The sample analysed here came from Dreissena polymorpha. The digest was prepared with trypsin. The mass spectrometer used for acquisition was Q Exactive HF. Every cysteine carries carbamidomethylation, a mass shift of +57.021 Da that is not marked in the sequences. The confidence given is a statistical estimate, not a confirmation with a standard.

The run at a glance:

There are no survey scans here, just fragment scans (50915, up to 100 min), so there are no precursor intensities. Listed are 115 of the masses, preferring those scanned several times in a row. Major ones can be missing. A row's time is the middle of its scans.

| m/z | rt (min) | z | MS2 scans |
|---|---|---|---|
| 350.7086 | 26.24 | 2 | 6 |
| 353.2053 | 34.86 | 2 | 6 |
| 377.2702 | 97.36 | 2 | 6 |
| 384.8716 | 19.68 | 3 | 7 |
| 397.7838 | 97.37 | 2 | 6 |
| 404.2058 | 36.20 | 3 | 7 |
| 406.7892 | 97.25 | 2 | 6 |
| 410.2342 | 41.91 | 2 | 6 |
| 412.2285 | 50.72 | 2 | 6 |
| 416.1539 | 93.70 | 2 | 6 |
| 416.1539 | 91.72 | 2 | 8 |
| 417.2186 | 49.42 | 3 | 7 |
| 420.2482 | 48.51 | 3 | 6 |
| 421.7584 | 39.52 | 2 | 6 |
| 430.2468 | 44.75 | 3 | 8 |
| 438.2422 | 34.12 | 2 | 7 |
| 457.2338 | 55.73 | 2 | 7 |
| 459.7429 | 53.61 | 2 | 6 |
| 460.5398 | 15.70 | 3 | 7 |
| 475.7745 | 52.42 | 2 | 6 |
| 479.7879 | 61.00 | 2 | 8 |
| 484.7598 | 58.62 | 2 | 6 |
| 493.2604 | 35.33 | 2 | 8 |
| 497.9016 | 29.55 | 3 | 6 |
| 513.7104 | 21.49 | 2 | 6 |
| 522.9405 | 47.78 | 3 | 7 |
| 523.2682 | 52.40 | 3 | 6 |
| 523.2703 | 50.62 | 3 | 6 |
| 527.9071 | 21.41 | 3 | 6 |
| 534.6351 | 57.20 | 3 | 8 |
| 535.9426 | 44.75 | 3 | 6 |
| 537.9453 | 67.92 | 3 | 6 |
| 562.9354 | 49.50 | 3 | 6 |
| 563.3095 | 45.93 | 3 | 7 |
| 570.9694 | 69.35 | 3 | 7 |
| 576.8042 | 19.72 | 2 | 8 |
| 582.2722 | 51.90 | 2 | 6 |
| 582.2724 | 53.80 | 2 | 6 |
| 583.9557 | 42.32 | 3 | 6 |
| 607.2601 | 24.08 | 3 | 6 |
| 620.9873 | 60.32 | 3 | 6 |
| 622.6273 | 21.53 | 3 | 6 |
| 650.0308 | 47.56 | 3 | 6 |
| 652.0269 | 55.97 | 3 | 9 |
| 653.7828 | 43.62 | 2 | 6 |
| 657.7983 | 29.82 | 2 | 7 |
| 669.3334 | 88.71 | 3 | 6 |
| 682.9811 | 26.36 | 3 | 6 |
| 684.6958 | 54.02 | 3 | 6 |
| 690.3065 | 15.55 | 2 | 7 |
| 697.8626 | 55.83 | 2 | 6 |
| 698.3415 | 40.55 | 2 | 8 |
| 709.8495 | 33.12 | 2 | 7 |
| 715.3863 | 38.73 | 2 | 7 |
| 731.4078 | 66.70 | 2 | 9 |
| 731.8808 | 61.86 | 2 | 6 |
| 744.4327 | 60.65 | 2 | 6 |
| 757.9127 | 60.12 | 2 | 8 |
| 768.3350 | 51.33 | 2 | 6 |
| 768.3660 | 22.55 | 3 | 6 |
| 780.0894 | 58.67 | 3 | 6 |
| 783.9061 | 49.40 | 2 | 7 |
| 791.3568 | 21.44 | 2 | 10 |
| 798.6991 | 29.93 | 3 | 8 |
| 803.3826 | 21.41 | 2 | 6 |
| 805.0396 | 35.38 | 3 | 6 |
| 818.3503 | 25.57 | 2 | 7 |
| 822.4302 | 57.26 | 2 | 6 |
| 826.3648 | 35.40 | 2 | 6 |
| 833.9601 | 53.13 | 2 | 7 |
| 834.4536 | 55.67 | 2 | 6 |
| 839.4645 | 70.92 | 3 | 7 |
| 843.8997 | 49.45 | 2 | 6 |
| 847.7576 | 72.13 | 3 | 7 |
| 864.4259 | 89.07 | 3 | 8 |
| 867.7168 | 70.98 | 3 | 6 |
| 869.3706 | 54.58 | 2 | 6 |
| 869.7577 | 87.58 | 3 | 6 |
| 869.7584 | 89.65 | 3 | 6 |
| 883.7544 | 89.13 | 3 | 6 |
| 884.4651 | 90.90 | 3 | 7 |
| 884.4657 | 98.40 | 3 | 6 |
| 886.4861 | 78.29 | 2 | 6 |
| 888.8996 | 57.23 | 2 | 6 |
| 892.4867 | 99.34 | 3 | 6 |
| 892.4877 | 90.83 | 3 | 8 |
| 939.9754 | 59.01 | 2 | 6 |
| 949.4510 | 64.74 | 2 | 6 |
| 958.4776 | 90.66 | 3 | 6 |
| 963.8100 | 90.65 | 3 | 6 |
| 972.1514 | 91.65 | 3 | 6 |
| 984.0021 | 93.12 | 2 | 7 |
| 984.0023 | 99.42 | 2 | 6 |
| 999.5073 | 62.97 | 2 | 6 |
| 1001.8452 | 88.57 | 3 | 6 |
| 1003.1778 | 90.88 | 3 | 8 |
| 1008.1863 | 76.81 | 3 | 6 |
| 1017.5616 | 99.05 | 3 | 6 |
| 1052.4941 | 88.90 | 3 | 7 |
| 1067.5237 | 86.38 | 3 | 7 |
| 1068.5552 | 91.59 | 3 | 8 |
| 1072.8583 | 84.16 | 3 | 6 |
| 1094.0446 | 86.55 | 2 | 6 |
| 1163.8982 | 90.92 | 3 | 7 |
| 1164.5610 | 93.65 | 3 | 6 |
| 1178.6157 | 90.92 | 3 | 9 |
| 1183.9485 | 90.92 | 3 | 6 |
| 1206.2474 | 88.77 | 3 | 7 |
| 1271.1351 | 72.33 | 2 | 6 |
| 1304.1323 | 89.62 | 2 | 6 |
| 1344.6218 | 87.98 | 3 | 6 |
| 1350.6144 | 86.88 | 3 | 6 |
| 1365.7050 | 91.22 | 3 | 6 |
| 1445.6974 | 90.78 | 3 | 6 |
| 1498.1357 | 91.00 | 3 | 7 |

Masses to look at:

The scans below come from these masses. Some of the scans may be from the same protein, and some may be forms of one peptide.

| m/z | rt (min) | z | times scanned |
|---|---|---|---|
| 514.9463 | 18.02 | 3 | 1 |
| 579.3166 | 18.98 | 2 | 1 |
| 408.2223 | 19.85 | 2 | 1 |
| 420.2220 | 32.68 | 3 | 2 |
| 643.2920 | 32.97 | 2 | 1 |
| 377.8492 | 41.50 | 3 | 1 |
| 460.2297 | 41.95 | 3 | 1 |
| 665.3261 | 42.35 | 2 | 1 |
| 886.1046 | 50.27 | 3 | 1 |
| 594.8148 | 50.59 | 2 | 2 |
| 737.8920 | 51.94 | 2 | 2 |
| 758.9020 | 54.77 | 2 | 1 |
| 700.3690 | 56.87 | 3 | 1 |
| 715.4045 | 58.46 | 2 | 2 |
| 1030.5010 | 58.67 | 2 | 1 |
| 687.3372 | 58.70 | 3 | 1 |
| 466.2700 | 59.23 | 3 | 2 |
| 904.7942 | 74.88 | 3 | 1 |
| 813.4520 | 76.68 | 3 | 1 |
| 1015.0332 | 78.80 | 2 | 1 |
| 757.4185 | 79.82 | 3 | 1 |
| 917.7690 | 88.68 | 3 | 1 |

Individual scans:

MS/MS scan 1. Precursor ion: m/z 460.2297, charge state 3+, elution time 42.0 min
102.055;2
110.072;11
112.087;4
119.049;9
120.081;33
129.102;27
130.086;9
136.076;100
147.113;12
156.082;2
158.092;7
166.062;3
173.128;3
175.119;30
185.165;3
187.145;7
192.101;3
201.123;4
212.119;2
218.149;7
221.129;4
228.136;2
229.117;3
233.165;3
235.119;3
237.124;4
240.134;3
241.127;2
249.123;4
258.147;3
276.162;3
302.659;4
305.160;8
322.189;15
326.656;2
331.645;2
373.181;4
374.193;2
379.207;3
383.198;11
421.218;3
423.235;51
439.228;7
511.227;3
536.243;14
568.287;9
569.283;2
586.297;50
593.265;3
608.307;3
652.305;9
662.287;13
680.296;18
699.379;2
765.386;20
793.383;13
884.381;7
Candidates, best first:
1. YTRDGSLYTFR - more likely than not, 75%
Identified fragments:
112.087 immonium R-NH3
120.081 immonium F
136.076 immonium Y
158.092 y1-NH3
173.128 internal-SL-CO
175.119 y1
201.123 internal-SL
212.119 y3 2+
221.129 internal-TF-CO
237.124 a2
249.123 internal-TF
305.160 y2-NH3
322.189 y2
331.645 b6-H2O 2+
373.181 internal-TRD
421.218 b3
423.235 y3
536.243 b4
568.287 y4-H2O
586.297 y4
593.265 b5
608.307 y10 2+
652.305 a6
662.287 b6-H2O
680.296 b6
699.379 y5
765.386 a7
793.383 b7

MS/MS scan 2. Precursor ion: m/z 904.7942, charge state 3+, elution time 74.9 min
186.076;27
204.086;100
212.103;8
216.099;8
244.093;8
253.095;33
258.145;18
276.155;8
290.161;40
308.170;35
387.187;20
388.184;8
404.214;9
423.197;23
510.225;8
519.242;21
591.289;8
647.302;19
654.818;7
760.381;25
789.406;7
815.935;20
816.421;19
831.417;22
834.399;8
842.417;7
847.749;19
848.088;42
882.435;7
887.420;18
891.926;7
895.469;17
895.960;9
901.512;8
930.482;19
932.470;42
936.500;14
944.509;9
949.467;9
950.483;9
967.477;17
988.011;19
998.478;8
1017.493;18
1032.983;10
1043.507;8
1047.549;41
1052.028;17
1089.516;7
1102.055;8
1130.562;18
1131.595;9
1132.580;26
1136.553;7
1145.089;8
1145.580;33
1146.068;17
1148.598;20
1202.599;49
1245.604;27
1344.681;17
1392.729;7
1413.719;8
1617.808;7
Candidates, best first:
1. GLHDSVEDIDRQLTSLTALQDQEK selected as M+1 - highly likely, 85%
2. GLHDSVEDIDRQ(deam)LTSLTALQDQEK - less likely, 15%
From: Uncharacterized protein (DPMN_083583, A0A9D3YCU6)
Identified fragments (best match):
212.103 b4 2+
216.099 internal-QD-CO
244.093 internal-QD
253.095 internal-HD
258.145 y2-H2O
276.155 y2
290.161 b3-H2O
308.170 b3
387.187 y3-NH3
404.214 y3
423.197 b4
510.225 b5
519.242 y4
591.289 b6-H2O
647.302 y5
760.381 y6
815.935 y14 2+
831.417 y7
847.749 y22 3+
848.088 y22 3+ 13C
932.470 y8
967.477 b18-H2O 2+
1043.507 y18-NH3 2+
1052.028 y18 2+
1132.580 y10
1136.553 y20-NH3 2+
1145.089 y20 2+
1145.580 b21-H2O 2+
1146.068 b21-NH3 2+
1202.599 y21 2+

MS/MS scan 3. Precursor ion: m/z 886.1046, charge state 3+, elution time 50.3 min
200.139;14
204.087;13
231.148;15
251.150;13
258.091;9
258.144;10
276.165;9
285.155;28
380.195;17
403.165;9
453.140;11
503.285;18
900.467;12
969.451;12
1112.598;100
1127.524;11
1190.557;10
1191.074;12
Candidates, best first:
1. FKGAYCEISAGCAKPEGNLVNLEK selected as M+1 - highly likely, 90%
From: EGF-like domain-containing protein (DPMN_152553, A0A9D4J7F9)
Identified fragments:
200.139 internal-AK
258.144 y2-H2O
276.165 b2
285.155 internal-GNL
403.165 internal-CEI
503.285 y4
900.467 y17 2+
969.451 b8
1112.598 y10
1127.524 b10
1190.557 b22 2+

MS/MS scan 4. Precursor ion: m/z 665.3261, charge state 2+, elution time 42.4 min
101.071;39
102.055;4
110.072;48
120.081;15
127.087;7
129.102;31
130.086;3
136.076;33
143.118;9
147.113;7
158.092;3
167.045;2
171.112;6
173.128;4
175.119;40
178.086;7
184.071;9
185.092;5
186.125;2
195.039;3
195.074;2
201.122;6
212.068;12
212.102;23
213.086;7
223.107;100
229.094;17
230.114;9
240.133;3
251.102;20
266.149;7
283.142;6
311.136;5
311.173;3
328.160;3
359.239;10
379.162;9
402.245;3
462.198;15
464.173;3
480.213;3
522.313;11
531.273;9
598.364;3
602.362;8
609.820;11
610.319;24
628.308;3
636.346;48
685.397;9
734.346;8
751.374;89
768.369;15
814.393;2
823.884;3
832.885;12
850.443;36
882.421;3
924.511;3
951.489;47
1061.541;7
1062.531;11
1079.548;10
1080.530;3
Candidates, best first:
1. SYQTVN(deam)NYAIR - almost certain, 99%
From: Apple domain-containing protein (DPMN_062230, A0A9D4C9F4)
Identified fragments:
101.071 immonium Q
136.076 immonium Y
158.092 y1-NH3
173.128 internal-TV-CO
175.119 y1
201.122 internal-TV
212.102 internal-QT-H2O
223.107 a2
230.114 internal-QT
251.102 b2
359.239 y3
379.162 b3
462.198 b4-H2O
480.213 b4
531.273 y9-H2O 2+
636.346 y5
734.346 y6-NH3
751.374 y6
850.443 y7
951.489 y8
1061.541 y9-H2O
1062.531 y9-NH3
1079.548 y9

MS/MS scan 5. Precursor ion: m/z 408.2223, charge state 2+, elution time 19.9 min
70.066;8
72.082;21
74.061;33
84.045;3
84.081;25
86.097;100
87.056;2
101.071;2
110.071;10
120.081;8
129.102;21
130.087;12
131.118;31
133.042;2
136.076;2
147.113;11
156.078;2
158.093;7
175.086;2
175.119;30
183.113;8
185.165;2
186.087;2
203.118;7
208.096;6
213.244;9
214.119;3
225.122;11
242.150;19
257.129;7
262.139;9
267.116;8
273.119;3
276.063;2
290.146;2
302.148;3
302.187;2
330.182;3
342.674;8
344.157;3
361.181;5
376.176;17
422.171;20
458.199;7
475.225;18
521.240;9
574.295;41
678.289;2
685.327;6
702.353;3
Candidates, best first:
1. LQVNADR - almost certain, 99%
From: Apple domain-containing protein (DPMN_062230, A0A9D4C9F4)
Identified fragments:
72.082 immonium V
84.045 immonium Q-NH3
86.097 immonium L/I
87.056 immonium N
101.071 immonium Q
158.093 y1-NH3
175.119 y1
186.087 internal-NA
214.119 internal-VN
225.122 b2-NH3
242.150 b2
273.119 y2-NH3
290.146 y2
342.674 y6-H2O 2+
344.157 y3-NH3
361.181 y3
458.199 y4-NH3
475.225 y4
574.295 y5
685.327 y6-NH3
702.353 y6

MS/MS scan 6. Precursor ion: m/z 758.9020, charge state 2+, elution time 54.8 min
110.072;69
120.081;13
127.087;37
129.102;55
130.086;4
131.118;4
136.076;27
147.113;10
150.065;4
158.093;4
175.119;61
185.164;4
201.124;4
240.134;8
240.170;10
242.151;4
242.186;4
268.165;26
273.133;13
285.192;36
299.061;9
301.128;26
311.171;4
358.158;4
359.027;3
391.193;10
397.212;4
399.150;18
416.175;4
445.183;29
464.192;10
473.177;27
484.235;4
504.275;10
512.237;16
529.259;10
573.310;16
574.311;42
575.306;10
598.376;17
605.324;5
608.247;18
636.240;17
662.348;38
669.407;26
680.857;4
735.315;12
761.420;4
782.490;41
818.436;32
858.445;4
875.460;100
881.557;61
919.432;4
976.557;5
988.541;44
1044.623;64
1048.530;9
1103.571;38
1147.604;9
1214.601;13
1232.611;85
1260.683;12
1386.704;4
Candidates, best first:
1. IK(carb)EDLGGVGTITDR - more likely than not, 75%
2. (carb)-IKEDLGGVGTITDR - less likely, 15%
From: Apple domain-containing protein (DPMN_062230, A0A9D4C9F4)
Identified fragments (best match):
158.093 y1-NH3
175.119 y1
268.165 b2-NH3
285.192 b2
358.158 internal-EDL
391.193 y3
397.212 b3-NH3
416.175 internal-K(carb)ED
504.275 y4
512.237 b4-NH3
529.259 b4
605.324 y5
662.348 y6
761.420 y7
818.436 y8
875.460 y9
988.541 y10
1103.571 y11
1214.601 y12-H2O
1232.611 y12

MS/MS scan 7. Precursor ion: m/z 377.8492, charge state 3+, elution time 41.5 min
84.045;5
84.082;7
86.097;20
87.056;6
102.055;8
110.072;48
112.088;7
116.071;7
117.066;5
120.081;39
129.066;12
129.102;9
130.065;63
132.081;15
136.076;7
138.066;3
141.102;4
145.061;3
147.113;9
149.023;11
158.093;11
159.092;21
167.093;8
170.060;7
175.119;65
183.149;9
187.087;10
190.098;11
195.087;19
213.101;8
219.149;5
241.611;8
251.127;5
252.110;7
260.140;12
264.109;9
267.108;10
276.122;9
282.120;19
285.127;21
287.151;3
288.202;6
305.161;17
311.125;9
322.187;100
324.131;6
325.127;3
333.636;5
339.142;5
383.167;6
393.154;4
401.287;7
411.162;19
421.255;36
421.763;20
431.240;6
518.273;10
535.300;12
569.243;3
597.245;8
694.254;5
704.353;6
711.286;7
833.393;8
Candidates, best first:
1. SGHEWNVFR - almost certain, 99%
From: Uncharacterized protein (DPMN_181446, A0A9D4I3Q6)
Identified fragments:
84.045 immonium E-H2O
87.056 immonium N
102.055 immonium E
110.072 immonium H
112.088 immonium R-NH3
117.066 a2
120.081 immonium F
145.061 b2
158.093 y1-NH3
159.092 immonium W
167.093 internal-GH-CO
175.119 y1
195.087 internal-GH
264.109 b3-H2O
267.108 internal-HE
282.120 b3
305.161 y2-NH3
322.187 y2
324.131 internal-GHE
383.167 a4
393.154 b4-H2O
411.162 b4
421.255 y3
518.273 y4-NH3
535.300 y4
597.245 b5
694.254 b6-NH3
704.353 y5-NH3
711.286 b6
833.393 y6-NH3

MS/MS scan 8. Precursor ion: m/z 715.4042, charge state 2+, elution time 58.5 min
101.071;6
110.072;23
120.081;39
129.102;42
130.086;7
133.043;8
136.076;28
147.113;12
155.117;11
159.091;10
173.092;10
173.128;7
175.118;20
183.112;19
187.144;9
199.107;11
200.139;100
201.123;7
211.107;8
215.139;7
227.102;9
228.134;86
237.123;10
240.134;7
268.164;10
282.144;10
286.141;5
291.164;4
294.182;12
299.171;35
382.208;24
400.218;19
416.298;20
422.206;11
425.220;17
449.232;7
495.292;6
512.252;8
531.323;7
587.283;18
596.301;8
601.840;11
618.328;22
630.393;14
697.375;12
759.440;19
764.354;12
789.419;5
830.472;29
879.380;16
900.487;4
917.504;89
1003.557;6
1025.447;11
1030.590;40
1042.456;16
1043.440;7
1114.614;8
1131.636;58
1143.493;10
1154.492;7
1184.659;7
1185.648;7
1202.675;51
Candidates, best first:
1. NLATLSAEVDRLK - almost certain, 99%
From: Apple domain-containing protein (DPMN_062230, A0A9D4C9F4)
Identified fragments:
129.102 y1-H2O
130.086 y1-NH3
147.113 y1
173.092 internal-AT
173.128 internal-LS-CO
183.112 internal-LS-H2O
187.144 internal-TL-CO
200.139 a2
201.123 internal-LS
211.107 b2-NH3
215.139 internal-TL
228.134 b2
282.144 b3-NH3
299.171 b3
382.208 b4-H2O
400.218 b4
416.298 y3
495.292 b5-H2O
531.323 y4
601.840 y11 2+
630.393 y5
759.440 y6
830.472 y7
917.504 y8
1030.590 y9
1114.614 y10-NH3
1131.636 y10
1184.659 y11-H2O
1185.648 y11-NH3
1202.675 y11

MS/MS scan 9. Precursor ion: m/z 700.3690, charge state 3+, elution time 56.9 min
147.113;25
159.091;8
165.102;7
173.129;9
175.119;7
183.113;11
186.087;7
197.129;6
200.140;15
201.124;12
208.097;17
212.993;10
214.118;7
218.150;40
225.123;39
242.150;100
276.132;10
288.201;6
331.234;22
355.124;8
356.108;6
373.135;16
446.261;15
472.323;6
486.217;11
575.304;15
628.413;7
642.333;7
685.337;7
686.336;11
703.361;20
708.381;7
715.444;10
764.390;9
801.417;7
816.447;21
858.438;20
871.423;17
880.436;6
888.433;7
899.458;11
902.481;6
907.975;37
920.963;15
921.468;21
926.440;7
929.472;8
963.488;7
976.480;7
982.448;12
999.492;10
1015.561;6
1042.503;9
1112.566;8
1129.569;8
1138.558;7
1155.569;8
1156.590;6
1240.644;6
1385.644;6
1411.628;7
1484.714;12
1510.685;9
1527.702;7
Candidates, best first: none found

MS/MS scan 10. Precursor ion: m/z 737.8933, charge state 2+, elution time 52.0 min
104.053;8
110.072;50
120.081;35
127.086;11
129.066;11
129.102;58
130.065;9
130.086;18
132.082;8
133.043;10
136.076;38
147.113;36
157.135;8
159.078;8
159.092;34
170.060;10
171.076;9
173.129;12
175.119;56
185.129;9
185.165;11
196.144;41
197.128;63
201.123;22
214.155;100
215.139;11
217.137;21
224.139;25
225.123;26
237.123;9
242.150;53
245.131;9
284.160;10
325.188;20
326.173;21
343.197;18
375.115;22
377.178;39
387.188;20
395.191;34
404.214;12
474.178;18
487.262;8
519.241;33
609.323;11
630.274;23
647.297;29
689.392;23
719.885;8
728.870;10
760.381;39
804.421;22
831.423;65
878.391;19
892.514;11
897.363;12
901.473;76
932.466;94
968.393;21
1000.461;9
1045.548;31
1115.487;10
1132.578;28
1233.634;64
Candidates, best first:
1. QLTSLTALQDQEK - almost certain, 99%
From: Uncharacterized protein (DPMN_083583, A0A9D3YCU6)
Identified fragments:
129.102 y1-H2O
130.086 y1-NH3
147.113 y1
157.135 internal-AL-CO
173.129 internal-SL-CO
185.129 internal-AL
197.128 internal-LT-H2O
201.123 internal-SL
214.155 a2
215.139 internal-LT
224.139 b2-H2O
225.123 b2-NH3
242.150 b2
325.188 b3-H2O
326.173 b3-NH3
343.197 b3
387.188 y3-NH3
404.214 y3
519.241 y4
630.274 y5-NH3
647.297 y5
760.381 y6
831.423 y7
932.466 y8
1045.548 y9
1132.578 y10
1233.634 y11

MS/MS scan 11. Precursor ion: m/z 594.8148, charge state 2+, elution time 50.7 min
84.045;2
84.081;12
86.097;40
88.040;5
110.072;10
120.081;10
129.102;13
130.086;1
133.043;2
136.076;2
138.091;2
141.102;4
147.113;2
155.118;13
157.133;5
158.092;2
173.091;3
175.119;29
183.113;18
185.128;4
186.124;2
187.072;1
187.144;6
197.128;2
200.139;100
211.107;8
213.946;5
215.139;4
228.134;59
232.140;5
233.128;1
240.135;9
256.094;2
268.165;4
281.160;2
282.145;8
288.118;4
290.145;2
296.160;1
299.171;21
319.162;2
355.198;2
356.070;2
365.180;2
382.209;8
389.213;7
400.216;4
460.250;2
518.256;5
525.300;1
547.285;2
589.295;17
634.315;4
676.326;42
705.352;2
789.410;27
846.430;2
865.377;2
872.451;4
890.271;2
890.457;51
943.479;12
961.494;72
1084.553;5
Against scan 8, this peptide measures about 241.18 Da lighter. Recurring here: that scan's b2, b3 and b4. Moved by the same mass: scan 8's y3 to 175.119 (y1 here), y4 to 290.145 (y2 here), y5 to 389.213 (y3 here), y6 to 518.256 (y4 here), y7 to 589.295 (y5 here).
Candidates, best first:
1. NLATLSAEVDR - almost certain, 99%
From: Apple domain-containing protein (DPMN_062230, A0A9D4C9F4)
Identified fragments:
84.045 immonium E-H2O
86.097 immonium L/I
88.040 immonium D
157.133 internal-LA-CO
158.092 y1-NH3
173.091 internal-AT
175.119 y1
185.128 internal-LA
187.144 internal-TL-CO
197.128 internal-TL-H2O
200.139 a2
211.107 b2-NH3
215.139 internal-TL
228.134 b2
281.160 b3-H2O
282.145 b3-NH3
288.118 internal-SAE
290.145 y2
299.171 b3
382.209 b4-H2O
389.213 y3
400.216 b4
518.256 y4
589.295 y5
676.326 y6
789.410 y7
872.451 y8-H2O
890.457 y8
943.479 y9-H2O
961.494 y9

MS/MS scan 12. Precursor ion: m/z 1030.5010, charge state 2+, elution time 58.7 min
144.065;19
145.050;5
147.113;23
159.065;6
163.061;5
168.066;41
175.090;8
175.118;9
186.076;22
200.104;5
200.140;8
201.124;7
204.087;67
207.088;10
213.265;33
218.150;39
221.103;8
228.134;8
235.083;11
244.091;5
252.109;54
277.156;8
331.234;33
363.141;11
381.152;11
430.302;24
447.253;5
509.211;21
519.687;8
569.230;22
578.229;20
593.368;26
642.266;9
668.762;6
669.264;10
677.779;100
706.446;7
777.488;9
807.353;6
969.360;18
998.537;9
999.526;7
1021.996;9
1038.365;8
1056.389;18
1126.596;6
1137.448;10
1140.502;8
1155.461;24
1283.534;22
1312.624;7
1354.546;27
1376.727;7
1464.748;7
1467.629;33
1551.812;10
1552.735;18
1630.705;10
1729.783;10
Candidates, best first:
1. HNEQSEEDSVQALYVIAK - almost certain, 99%
From: Uncharacterized protein (DPMN_083583, A0A9D3YCU6)
Identified fragments:
147.113 y1
200.104 internal-QA
200.140 y2-H2O
201.124 y2-NH3
218.150 y2
228.134 internal-VQ
235.083 b2-NH3
244.091 internal-NE
252.109 b2
277.156 internal-LY
331.234 y3
363.141 b3-H2O
381.152 b3
430.302 y4
509.211 b4
519.687 b9-H2O 2+
569.230 b10-H2O 2+
578.229 b10 2+
593.368 y5
642.266 b11 2+
668.762 b12-H2O 2+
669.264 b12-NH3 2+
677.779 b12 2+
706.446 y6
777.488 y7
807.353 b14-NH3 2+
969.360 b8
1021.996 prec-NH3 2+
1038.365 b9-H2O
1056.389 b9
1137.448 b10-H2O
1155.461 b10
1283.534 b11
1354.546 b12
1464.748 y13
1467.629 b13
1551.812 y14
1630.705 b14
1729.783 b15

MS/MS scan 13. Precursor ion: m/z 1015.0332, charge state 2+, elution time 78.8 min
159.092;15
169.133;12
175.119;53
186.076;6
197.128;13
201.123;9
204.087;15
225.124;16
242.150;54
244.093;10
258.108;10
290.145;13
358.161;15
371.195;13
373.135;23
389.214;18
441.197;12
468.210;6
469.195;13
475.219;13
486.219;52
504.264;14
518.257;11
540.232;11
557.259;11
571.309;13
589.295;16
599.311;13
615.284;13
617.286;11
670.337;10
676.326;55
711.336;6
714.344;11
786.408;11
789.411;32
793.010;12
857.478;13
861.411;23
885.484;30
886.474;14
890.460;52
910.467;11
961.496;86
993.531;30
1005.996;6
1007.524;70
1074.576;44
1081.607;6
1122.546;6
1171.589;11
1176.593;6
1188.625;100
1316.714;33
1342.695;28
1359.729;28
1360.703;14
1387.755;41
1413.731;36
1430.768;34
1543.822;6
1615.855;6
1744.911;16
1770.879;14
Against scan 11, this peptide measures about 840.44 Da heavier. Shared peaks include scan 11's y2, y3, y4, y5, y6, y7, y8 and y9.
Candidates, best first:
1. IQEDIAK(carb)NLATLSAEVDR - highly likely, 90%
From: Apple domain-containing protein (DPMN_062230, A0A9D4C9F4)
Identified fragments:
175.119 y1
201.123 internal-LS
225.124 b2-NH3
242.150 b2
258.108 internal-QE
290.145 y2
358.161 internal-EDI
371.195 b3
373.135 internal-QED
389.214 y3
468.210 b4-H2O
469.195 b4-NH3
486.219 b4
518.257 y4
571.309 a5
589.295 y5
599.311 b5
670.337 b6
676.326 y6
789.411 y7
890.460 y8
961.496 y9
1074.576 y10
1171.589 y11-NH3
1188.625 y11
1342.695 y12-NH3
1359.729 y12
1413.731 y13-NH3
1430.768 y13
1770.879 y16-NH3

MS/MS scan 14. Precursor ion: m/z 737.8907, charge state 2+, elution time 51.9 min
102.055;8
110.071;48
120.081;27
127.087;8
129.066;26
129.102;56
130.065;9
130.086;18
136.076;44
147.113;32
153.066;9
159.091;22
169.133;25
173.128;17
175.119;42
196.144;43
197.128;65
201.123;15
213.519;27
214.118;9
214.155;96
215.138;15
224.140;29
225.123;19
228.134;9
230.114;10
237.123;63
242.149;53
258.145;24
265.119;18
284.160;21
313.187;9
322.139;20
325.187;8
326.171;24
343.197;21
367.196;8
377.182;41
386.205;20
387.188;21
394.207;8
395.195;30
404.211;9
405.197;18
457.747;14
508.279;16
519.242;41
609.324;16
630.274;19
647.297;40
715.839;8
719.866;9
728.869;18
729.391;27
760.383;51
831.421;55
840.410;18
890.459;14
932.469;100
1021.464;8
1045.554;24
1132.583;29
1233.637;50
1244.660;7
The same precursor as scan 10 and at about the same time. Shared peaks include that scan's y4, y5, y6, y7, y8, y9, y10 and y11.
Candidates, best first:
1. QLTSLTALQDQEK - almost certain, 99%
From: Uncharacterized protein (DPMN_083583, A0A9D3YCU6)
Identified fragments:
102.055 immonium E
129.102 y1-H2O
130.086 y1-NH3
147.113 y1
173.128 internal-SL-CO
197.128 internal-LT-H2O
201.123 internal-SL
214.155 a2
215.138 internal-LT
224.140 b2-H2O
225.123 b2-NH3
242.149 b2
258.145 y2-H2O
313.187 internal-ALQ
325.187 b3-H2O
326.171 b3-NH3
343.197 b3
386.205 y3-H2O
387.188 y3-NH3
404.211 y3
519.242 y4
630.274 y5-NH3
647.297 y5
760.383 y6
831.421 y7
932.469 y8
1045.554 y9
1132.583 y10
1233.637 y11

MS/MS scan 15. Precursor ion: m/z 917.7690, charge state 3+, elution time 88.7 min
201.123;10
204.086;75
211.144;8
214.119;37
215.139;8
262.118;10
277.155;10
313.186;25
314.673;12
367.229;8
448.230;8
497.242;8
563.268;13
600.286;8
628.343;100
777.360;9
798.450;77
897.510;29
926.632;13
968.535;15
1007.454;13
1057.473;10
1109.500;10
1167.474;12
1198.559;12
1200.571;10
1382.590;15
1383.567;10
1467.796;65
Candidates, best first:
1. NVVVGGVVYYM(ox)GIGSACTEDVDICR selected as M+2 - highly likely, 90%
From: Apple domain-containing protein (DPMN_062230, A0A9D4C9F4)
Identified fragments:
214.119 b2
313.186 b3
448.230 y3
563.268 y4
777.360 y6
1007.454 y8
1167.474 y9
1382.590 y12

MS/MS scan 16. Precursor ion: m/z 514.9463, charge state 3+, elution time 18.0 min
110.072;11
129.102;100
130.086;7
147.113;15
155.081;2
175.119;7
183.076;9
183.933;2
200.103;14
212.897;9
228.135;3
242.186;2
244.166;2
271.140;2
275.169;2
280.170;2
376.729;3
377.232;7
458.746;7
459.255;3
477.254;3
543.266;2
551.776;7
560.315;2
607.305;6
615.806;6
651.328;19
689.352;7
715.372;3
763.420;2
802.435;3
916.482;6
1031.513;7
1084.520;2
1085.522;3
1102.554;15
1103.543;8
Candidates, best first:
1. LKAQADNLEREGAK - almost certain, 99%
From: Apple domain-containing protein (DPMN_062230, A0A9D4C9F4)
Identified fragments:
129.102 y1-H2O
130.086 y1-NH3
147.113 y1
242.186 b2
271.140 internal-AQA
275.169 y3
458.746 y8 2+
477.254 y13 3+
543.266 y10-NH3 2+
551.776 y10 2+
560.315 y5
615.806 y11 2+
651.328 y12 2+
689.352 y6
715.372 y13 2+
802.435 y7
916.482 y8
1031.513 y9
1084.520 y10-H2O
1085.522 y10-NH3
1102.554 y10

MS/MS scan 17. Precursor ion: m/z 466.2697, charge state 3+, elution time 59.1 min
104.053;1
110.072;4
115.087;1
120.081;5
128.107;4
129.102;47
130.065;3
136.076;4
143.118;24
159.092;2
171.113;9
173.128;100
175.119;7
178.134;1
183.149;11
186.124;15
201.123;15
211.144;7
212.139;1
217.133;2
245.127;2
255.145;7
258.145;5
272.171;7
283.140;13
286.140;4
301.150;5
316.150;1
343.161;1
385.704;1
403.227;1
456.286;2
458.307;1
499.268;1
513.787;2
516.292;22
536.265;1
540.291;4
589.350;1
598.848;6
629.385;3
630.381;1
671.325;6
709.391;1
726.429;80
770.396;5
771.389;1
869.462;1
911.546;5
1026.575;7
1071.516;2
Candidates, best first:
1. SLGIDGKPLPFPR - almost certain, 99%
From: Uncharacterized protein (DPMN_186332, A0A9D4DPH2)
Identified fragments:
120.081 immonium F
143.118 internal-LG-CO
171.113 internal-LG
173.128 a2
175.119 y1
186.124 internal-GK
201.123 b2
217.133 internal-PF-CO
245.127 internal-PF
255.145 y2-NH3
258.145 b3
272.171 y2
286.140 internal-GID
301.150 internal-DGK
343.161 internal-GIDG
499.268 y4-NH3
513.787 y9 2+
516.292 y4
598.848 y11 2+
726.429 y6
911.546 y8
1026.575 y9
Probably co-isolated: IPLSDVVMHVER, charge 3, m/z 465.59; its peaks: b2 211.144, y3 403.227, y4 540.291, y5 671.325, y6 770.396, y7 869.462

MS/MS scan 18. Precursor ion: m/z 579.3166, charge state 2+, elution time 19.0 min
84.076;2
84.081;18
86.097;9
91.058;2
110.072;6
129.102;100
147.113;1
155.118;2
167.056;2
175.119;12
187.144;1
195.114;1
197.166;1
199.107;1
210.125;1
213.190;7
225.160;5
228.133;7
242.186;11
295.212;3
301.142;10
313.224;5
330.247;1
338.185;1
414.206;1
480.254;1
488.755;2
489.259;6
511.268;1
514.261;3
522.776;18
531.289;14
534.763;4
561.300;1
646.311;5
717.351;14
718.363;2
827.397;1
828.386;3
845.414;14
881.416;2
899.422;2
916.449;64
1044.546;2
Against scan 16, the neutral mass is about 385.20 Da lighter. The peaks in common include scan 16's b2. Moved by the same mass, divided by the ion's charge: scan 16's y5 to 175.119 (y1 here), y8 to 531.289 (y4 here), y9 to 646.311 (y5 here), y10 to 717.351 (y6 here), y13 2+ to 522.776 (y9 2+ here).
Candidates, best first:
1. LKAQADNLER - almost certain, 99%
From: Apple domain-containing protein (DPMN_062230, A0A9D4C9F4)
Identified fragments:
84.081 immonium K-NH3
86.097 immonium L/I
175.119 y1
225.160 b2-NH3
228.133 internal-NL
242.186 b2
295.212 b3-H2O
313.224 b3
414.206 y7-H2O 2+
514.261 y4-NH3
522.776 y9 2+
531.289 y4
646.311 y5
717.351 y6
827.397 y7-H2O
828.386 y7-NH3
845.414 y7
899.422 y8-NH3
916.449 y8
1044.546 y9

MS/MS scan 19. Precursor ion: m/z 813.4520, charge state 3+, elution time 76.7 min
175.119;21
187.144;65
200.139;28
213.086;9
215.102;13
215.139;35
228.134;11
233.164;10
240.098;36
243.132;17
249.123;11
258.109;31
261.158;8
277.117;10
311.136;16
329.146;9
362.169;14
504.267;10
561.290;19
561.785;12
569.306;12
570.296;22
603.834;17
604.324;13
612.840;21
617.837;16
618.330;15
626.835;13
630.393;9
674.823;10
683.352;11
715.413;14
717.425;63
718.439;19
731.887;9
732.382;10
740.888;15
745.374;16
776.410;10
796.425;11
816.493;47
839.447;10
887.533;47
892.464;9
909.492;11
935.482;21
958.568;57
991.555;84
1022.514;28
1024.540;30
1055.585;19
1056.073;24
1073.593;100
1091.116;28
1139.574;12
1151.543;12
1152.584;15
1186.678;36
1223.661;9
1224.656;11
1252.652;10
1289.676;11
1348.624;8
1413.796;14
Candidates, best first: not identified

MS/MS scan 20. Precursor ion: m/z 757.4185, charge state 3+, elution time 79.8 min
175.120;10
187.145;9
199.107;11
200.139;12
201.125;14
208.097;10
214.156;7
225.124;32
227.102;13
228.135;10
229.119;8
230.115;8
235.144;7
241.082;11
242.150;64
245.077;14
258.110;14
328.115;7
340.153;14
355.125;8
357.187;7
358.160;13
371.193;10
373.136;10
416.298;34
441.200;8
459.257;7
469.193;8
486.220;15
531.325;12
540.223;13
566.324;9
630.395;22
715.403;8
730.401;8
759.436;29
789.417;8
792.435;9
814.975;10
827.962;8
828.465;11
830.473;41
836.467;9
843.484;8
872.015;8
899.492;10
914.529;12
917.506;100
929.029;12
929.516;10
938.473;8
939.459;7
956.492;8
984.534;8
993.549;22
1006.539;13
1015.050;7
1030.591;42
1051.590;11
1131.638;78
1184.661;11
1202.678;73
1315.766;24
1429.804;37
Relative to scan 13, the neutral mass is about 241.18 Da heavier. The peaks in common include scan 13's b2, b3 and b4. Shifted by that mass: that scan's y1 to 416.298 (y3 here), y2 to 531.325 (y4 here), y3 to 630.395 (y5 here), y4 to 759.436 (y6 here), y5 to 830.473 (y7 here).
Candidates, best first:
1. IQEDIAK(carb)NLATLSAEVDRLK - highly likely, 90%
From: Apple domain-containing protein (DPMN_062230, A0A9D4C9F4)
Identified fragments:
200.139 y3-NH3 2+
201.125 internal-LS
214.156 a2
225.124 b2-NH3
228.135 internal-NL
229.119 internal-DI
230.115 internal-QE-CO
242.150 b2
245.077 internal-ED
258.110 internal-QE
340.153 internal-EDI-H2O
355.125 internal-QED-H2O
357.187 internal-AK(carb)N
358.160 internal-EDI
371.193 b3
373.136 internal-QED
416.298 y3
459.257 y8 2+
469.193 b4-NH3
486.220 b4
531.325 y4
566.324 y10 2+
630.395 y5
715.403 y13 2+
759.436 y6
792.435 y14-NH3 2+
827.962 y15-NH3 2+
828.465 y15-NH3 2+ 13C
830.473 y7
836.467 y15 2+
899.492 y8-H2O
917.506 y8
1006.539 y18-NH3 2+
1015.050 y18 2+
1030.591 y9
1131.638 y10
1184.661 y11-H2O
1202.678 y11
1315.766 y12
1429.804 y13

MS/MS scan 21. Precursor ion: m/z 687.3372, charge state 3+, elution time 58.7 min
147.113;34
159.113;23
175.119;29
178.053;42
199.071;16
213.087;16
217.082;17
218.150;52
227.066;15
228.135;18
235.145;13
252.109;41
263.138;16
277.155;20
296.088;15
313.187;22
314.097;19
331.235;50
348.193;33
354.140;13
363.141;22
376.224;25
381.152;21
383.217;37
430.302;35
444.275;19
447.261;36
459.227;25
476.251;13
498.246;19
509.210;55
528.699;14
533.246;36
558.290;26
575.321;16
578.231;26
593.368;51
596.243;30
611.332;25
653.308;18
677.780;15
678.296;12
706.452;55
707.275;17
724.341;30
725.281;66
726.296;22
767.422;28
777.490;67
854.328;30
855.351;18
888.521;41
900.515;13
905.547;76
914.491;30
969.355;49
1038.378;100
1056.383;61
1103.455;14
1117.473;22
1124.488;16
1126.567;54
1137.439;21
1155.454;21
The same neutral mass as scan 12, in a different charge state and at about the same time. The peaks in common include scan 12's b12 2+, y1, y2, y3, y4, y5, y6 and y7.
Candidates, best first:
1. HNEQSEEDSVQALYVIAK - almost certain, 99%
From: Uncharacterized protein (DPMN_083583, A0A9D3YCU6)
Identified fragments:
147.113 y1
199.071 internal-SE-H2O
217.082 internal-SE
218.150 y2
228.135 internal-VQ
235.145 internal-YV-CO
252.109 b2
263.138 internal-YV
277.155 internal-LY
313.187 internal-QAL
331.235 y3
348.193 internal-ALY
354.140 b6-H2O 2+
376.224 internal-LYV
381.152 b3
430.302 y4
447.261 internal-ALYV
476.251 internal-QALY
509.210 b4
528.699 b9 2+
578.231 b10 2+
593.368 y5
596.243 b5
677.780 b12 2+
706.452 y6
707.275 b6-H2O
725.281 b6
777.490 y7
854.328 b7
888.521 y8-NH3
905.547 y8
969.355 b8
1038.378 b9-H2O
1056.383 b9
1137.439 b10-H2O
1155.454 b10

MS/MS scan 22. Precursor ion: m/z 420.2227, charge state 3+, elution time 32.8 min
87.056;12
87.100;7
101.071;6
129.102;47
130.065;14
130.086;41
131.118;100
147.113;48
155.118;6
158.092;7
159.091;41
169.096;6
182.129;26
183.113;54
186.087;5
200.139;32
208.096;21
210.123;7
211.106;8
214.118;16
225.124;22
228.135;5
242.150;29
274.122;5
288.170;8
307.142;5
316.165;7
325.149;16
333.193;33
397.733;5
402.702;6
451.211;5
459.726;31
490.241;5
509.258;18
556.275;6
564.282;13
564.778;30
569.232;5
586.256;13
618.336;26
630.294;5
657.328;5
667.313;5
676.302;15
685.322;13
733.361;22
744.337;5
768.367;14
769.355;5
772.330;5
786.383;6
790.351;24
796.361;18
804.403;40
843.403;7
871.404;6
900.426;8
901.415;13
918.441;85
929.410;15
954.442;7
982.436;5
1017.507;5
Compared with scan 5, the neutral mass is about 443.22 Da heavier. Recurring here: scan 5's b2. Shifted by that mass: that scan's y1 to 618.336 (y4 here), y2 to 733.361 (y5 here), y3 to 804.403 (y6 here), y4 to 918.441 (y7 here), y5 to 1017.507 (y8 here).
Candidates, best first:
1. LQVNADREWK - almost certain, 99%
From: Apple domain-containing protein (DPMN_062230, A0A9D4C9F4)
Identified fragments:
87.056 immonium N
101.071 immonium Q
129.102 y1-H2O
130.086 y1-NH3
147.113 y1
158.092 internal-NA-CO
159.091 immonium W
186.087 internal-NA
200.139 internal-QV-CO
214.118 internal-VN
225.124 b2-NH3
228.135 internal-QV
242.150 b2
316.165 y2-NH3
333.193 y2
402.702 y6 2+
451.211 y7-NH3 2+
459.726 y7 2+
509.258 y8 2+
564.282 y9-H2O 2+
564.778 y9-NH3 2+
618.336 y4
733.361 y5
786.383 y6-H2O
804.403 y6
900.426 y7-H2O
901.415 y7-NH3
918.441 y7
1017.507 y8

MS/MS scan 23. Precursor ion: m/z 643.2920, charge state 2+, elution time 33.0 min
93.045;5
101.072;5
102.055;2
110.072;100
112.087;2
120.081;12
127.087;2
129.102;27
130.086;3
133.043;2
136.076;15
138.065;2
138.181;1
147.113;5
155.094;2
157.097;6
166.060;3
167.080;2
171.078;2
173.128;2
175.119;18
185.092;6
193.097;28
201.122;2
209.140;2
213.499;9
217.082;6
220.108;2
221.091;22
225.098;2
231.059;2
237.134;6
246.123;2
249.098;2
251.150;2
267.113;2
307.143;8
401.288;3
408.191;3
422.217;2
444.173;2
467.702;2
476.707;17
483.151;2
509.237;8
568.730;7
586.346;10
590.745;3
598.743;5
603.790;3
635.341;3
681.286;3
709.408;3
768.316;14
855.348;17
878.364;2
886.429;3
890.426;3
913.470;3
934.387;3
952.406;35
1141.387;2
Candidates, best first:
1. GYLPSSGDTTCK - almost certain, 99%
From: EGF-like domain-containing protein (DPMN_152553, A0A9D4J7F9)
Identified fragments:
129.102 y1-H2O
130.086 y1-NH3
133.043 immonium C(cam)
136.076 immonium Y
147.113 y1
193.097 a2
221.091 b2
307.143 y2
408.191 y3
444.173 internal-PSSGD
467.702 y9-H2O 2+
476.707 y9 2+
509.237 y4
681.286 y6
768.316 y7
855.348 y8
934.387 y9-H2O
952.406 y9

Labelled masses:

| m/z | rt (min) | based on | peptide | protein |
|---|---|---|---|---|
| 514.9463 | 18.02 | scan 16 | LKAQADNLEREGAK | Apple domain-containing protein (A0A9D4C9F4) |
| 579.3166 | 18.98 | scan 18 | LKAQADNLER | Apple domain-containing protein (A0A9D4C9F4) |
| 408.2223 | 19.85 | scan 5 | LQVNADR | Apple domain-containing protein (A0A9D4C9F4) |
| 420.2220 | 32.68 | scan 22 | LQVNADREWK | Apple domain-containing protein (A0A9D4C9F4) |
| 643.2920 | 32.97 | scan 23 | GYLPSSGDTTCK | EGF-like domain-containing protein (A0A9D4J7F9) |
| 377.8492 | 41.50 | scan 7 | SGHEWNVFR | Uncharacterized protein (A0A9D4I3Q6) |
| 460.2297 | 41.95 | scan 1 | YTRDGSLYTFR (uncertain) | - |
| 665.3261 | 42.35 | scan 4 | SYQTVN(deam)NYAIR | Apple domain-containing protein (A0A9D4C9F4) |
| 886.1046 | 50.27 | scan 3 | FKGAYCEISAGCAKPEGNLVNLEK selected as M+1 | EGF-like domain-containing protein (A0A9D4J7F9) |
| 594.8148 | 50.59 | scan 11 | NLATLSAEVDR | Apple domain-containing protein (A0A9D4C9F4) |
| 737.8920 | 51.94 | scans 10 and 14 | QLTSLTALQDQEK | Uncharacterized protein (A0A9D3YCU6) |
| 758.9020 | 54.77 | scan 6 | IK(carb)EDLGGVGTITDR (site uncertain) | Apple domain-containing protein (A0A9D4C9F4) |
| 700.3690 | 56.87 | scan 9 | not assigned | - |
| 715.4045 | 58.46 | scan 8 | NLATLSAEVDRLK | Apple domain-containing protein (A0A9D4C9F4) |
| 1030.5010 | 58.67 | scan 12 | HNEQSEEDSVQALYVIAK | Uncharacterized protein (A0A9D3YCU6) |
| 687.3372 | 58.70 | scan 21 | HNEQSEEDSVQALYVIAK | Uncharacterized protein (A0A9D3YCU6) |
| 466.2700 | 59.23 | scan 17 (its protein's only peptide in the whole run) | SLGIDGKPLPFPR | Uncharacterized protein (A0A9D4DPH2) (rests on one peptide) |
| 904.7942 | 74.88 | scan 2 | GLHDSVEDIDRQLTSLTALQDQEK selected as M+1 | Uncharacterized protein (A0A9D3YCU6) |
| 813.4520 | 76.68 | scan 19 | not assigned | - |
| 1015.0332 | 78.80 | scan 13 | IQEDIAK(carb)NLATLSAEVDR | Apple domain-containing protein (A0A9D4C9F4) |
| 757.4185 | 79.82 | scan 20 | IQEDIAK(carb)NLATLSAEVDRLK | Apple domain-containing protein (A0A9D4C9F4) |
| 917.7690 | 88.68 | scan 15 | NVVVGGVVYYM(ox)GIGSACTEDVDICR selected as M+2 | Apple domain-containing protein (A0A9D4C9F4) |

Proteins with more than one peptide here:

- Scans 2, 10, 12, 14 and 21: 3 peptides of Uncharacterized protein (DPMN_083583, A0A9D3YCU6). These scans cover residues 122-139 and 208-231 of its 552 residues.
- Scans 3 and 23: 2 peptides of EGF-like domain-containing protein (DPMN_152553, A0A9D4J7F9). These scans cover residues 152-175 and 194-205 of its 409 residues.
- Scans 4, 5, 6, 8, 11, 13, 15, 16, 18, 20 and 22: 11 peptides of Apple domain-containing protein (DPMN_062230, A0A9D4C9F4). These scans cover residues 34-75, 146-159, 168-192 and 229-239 of its 329 residues.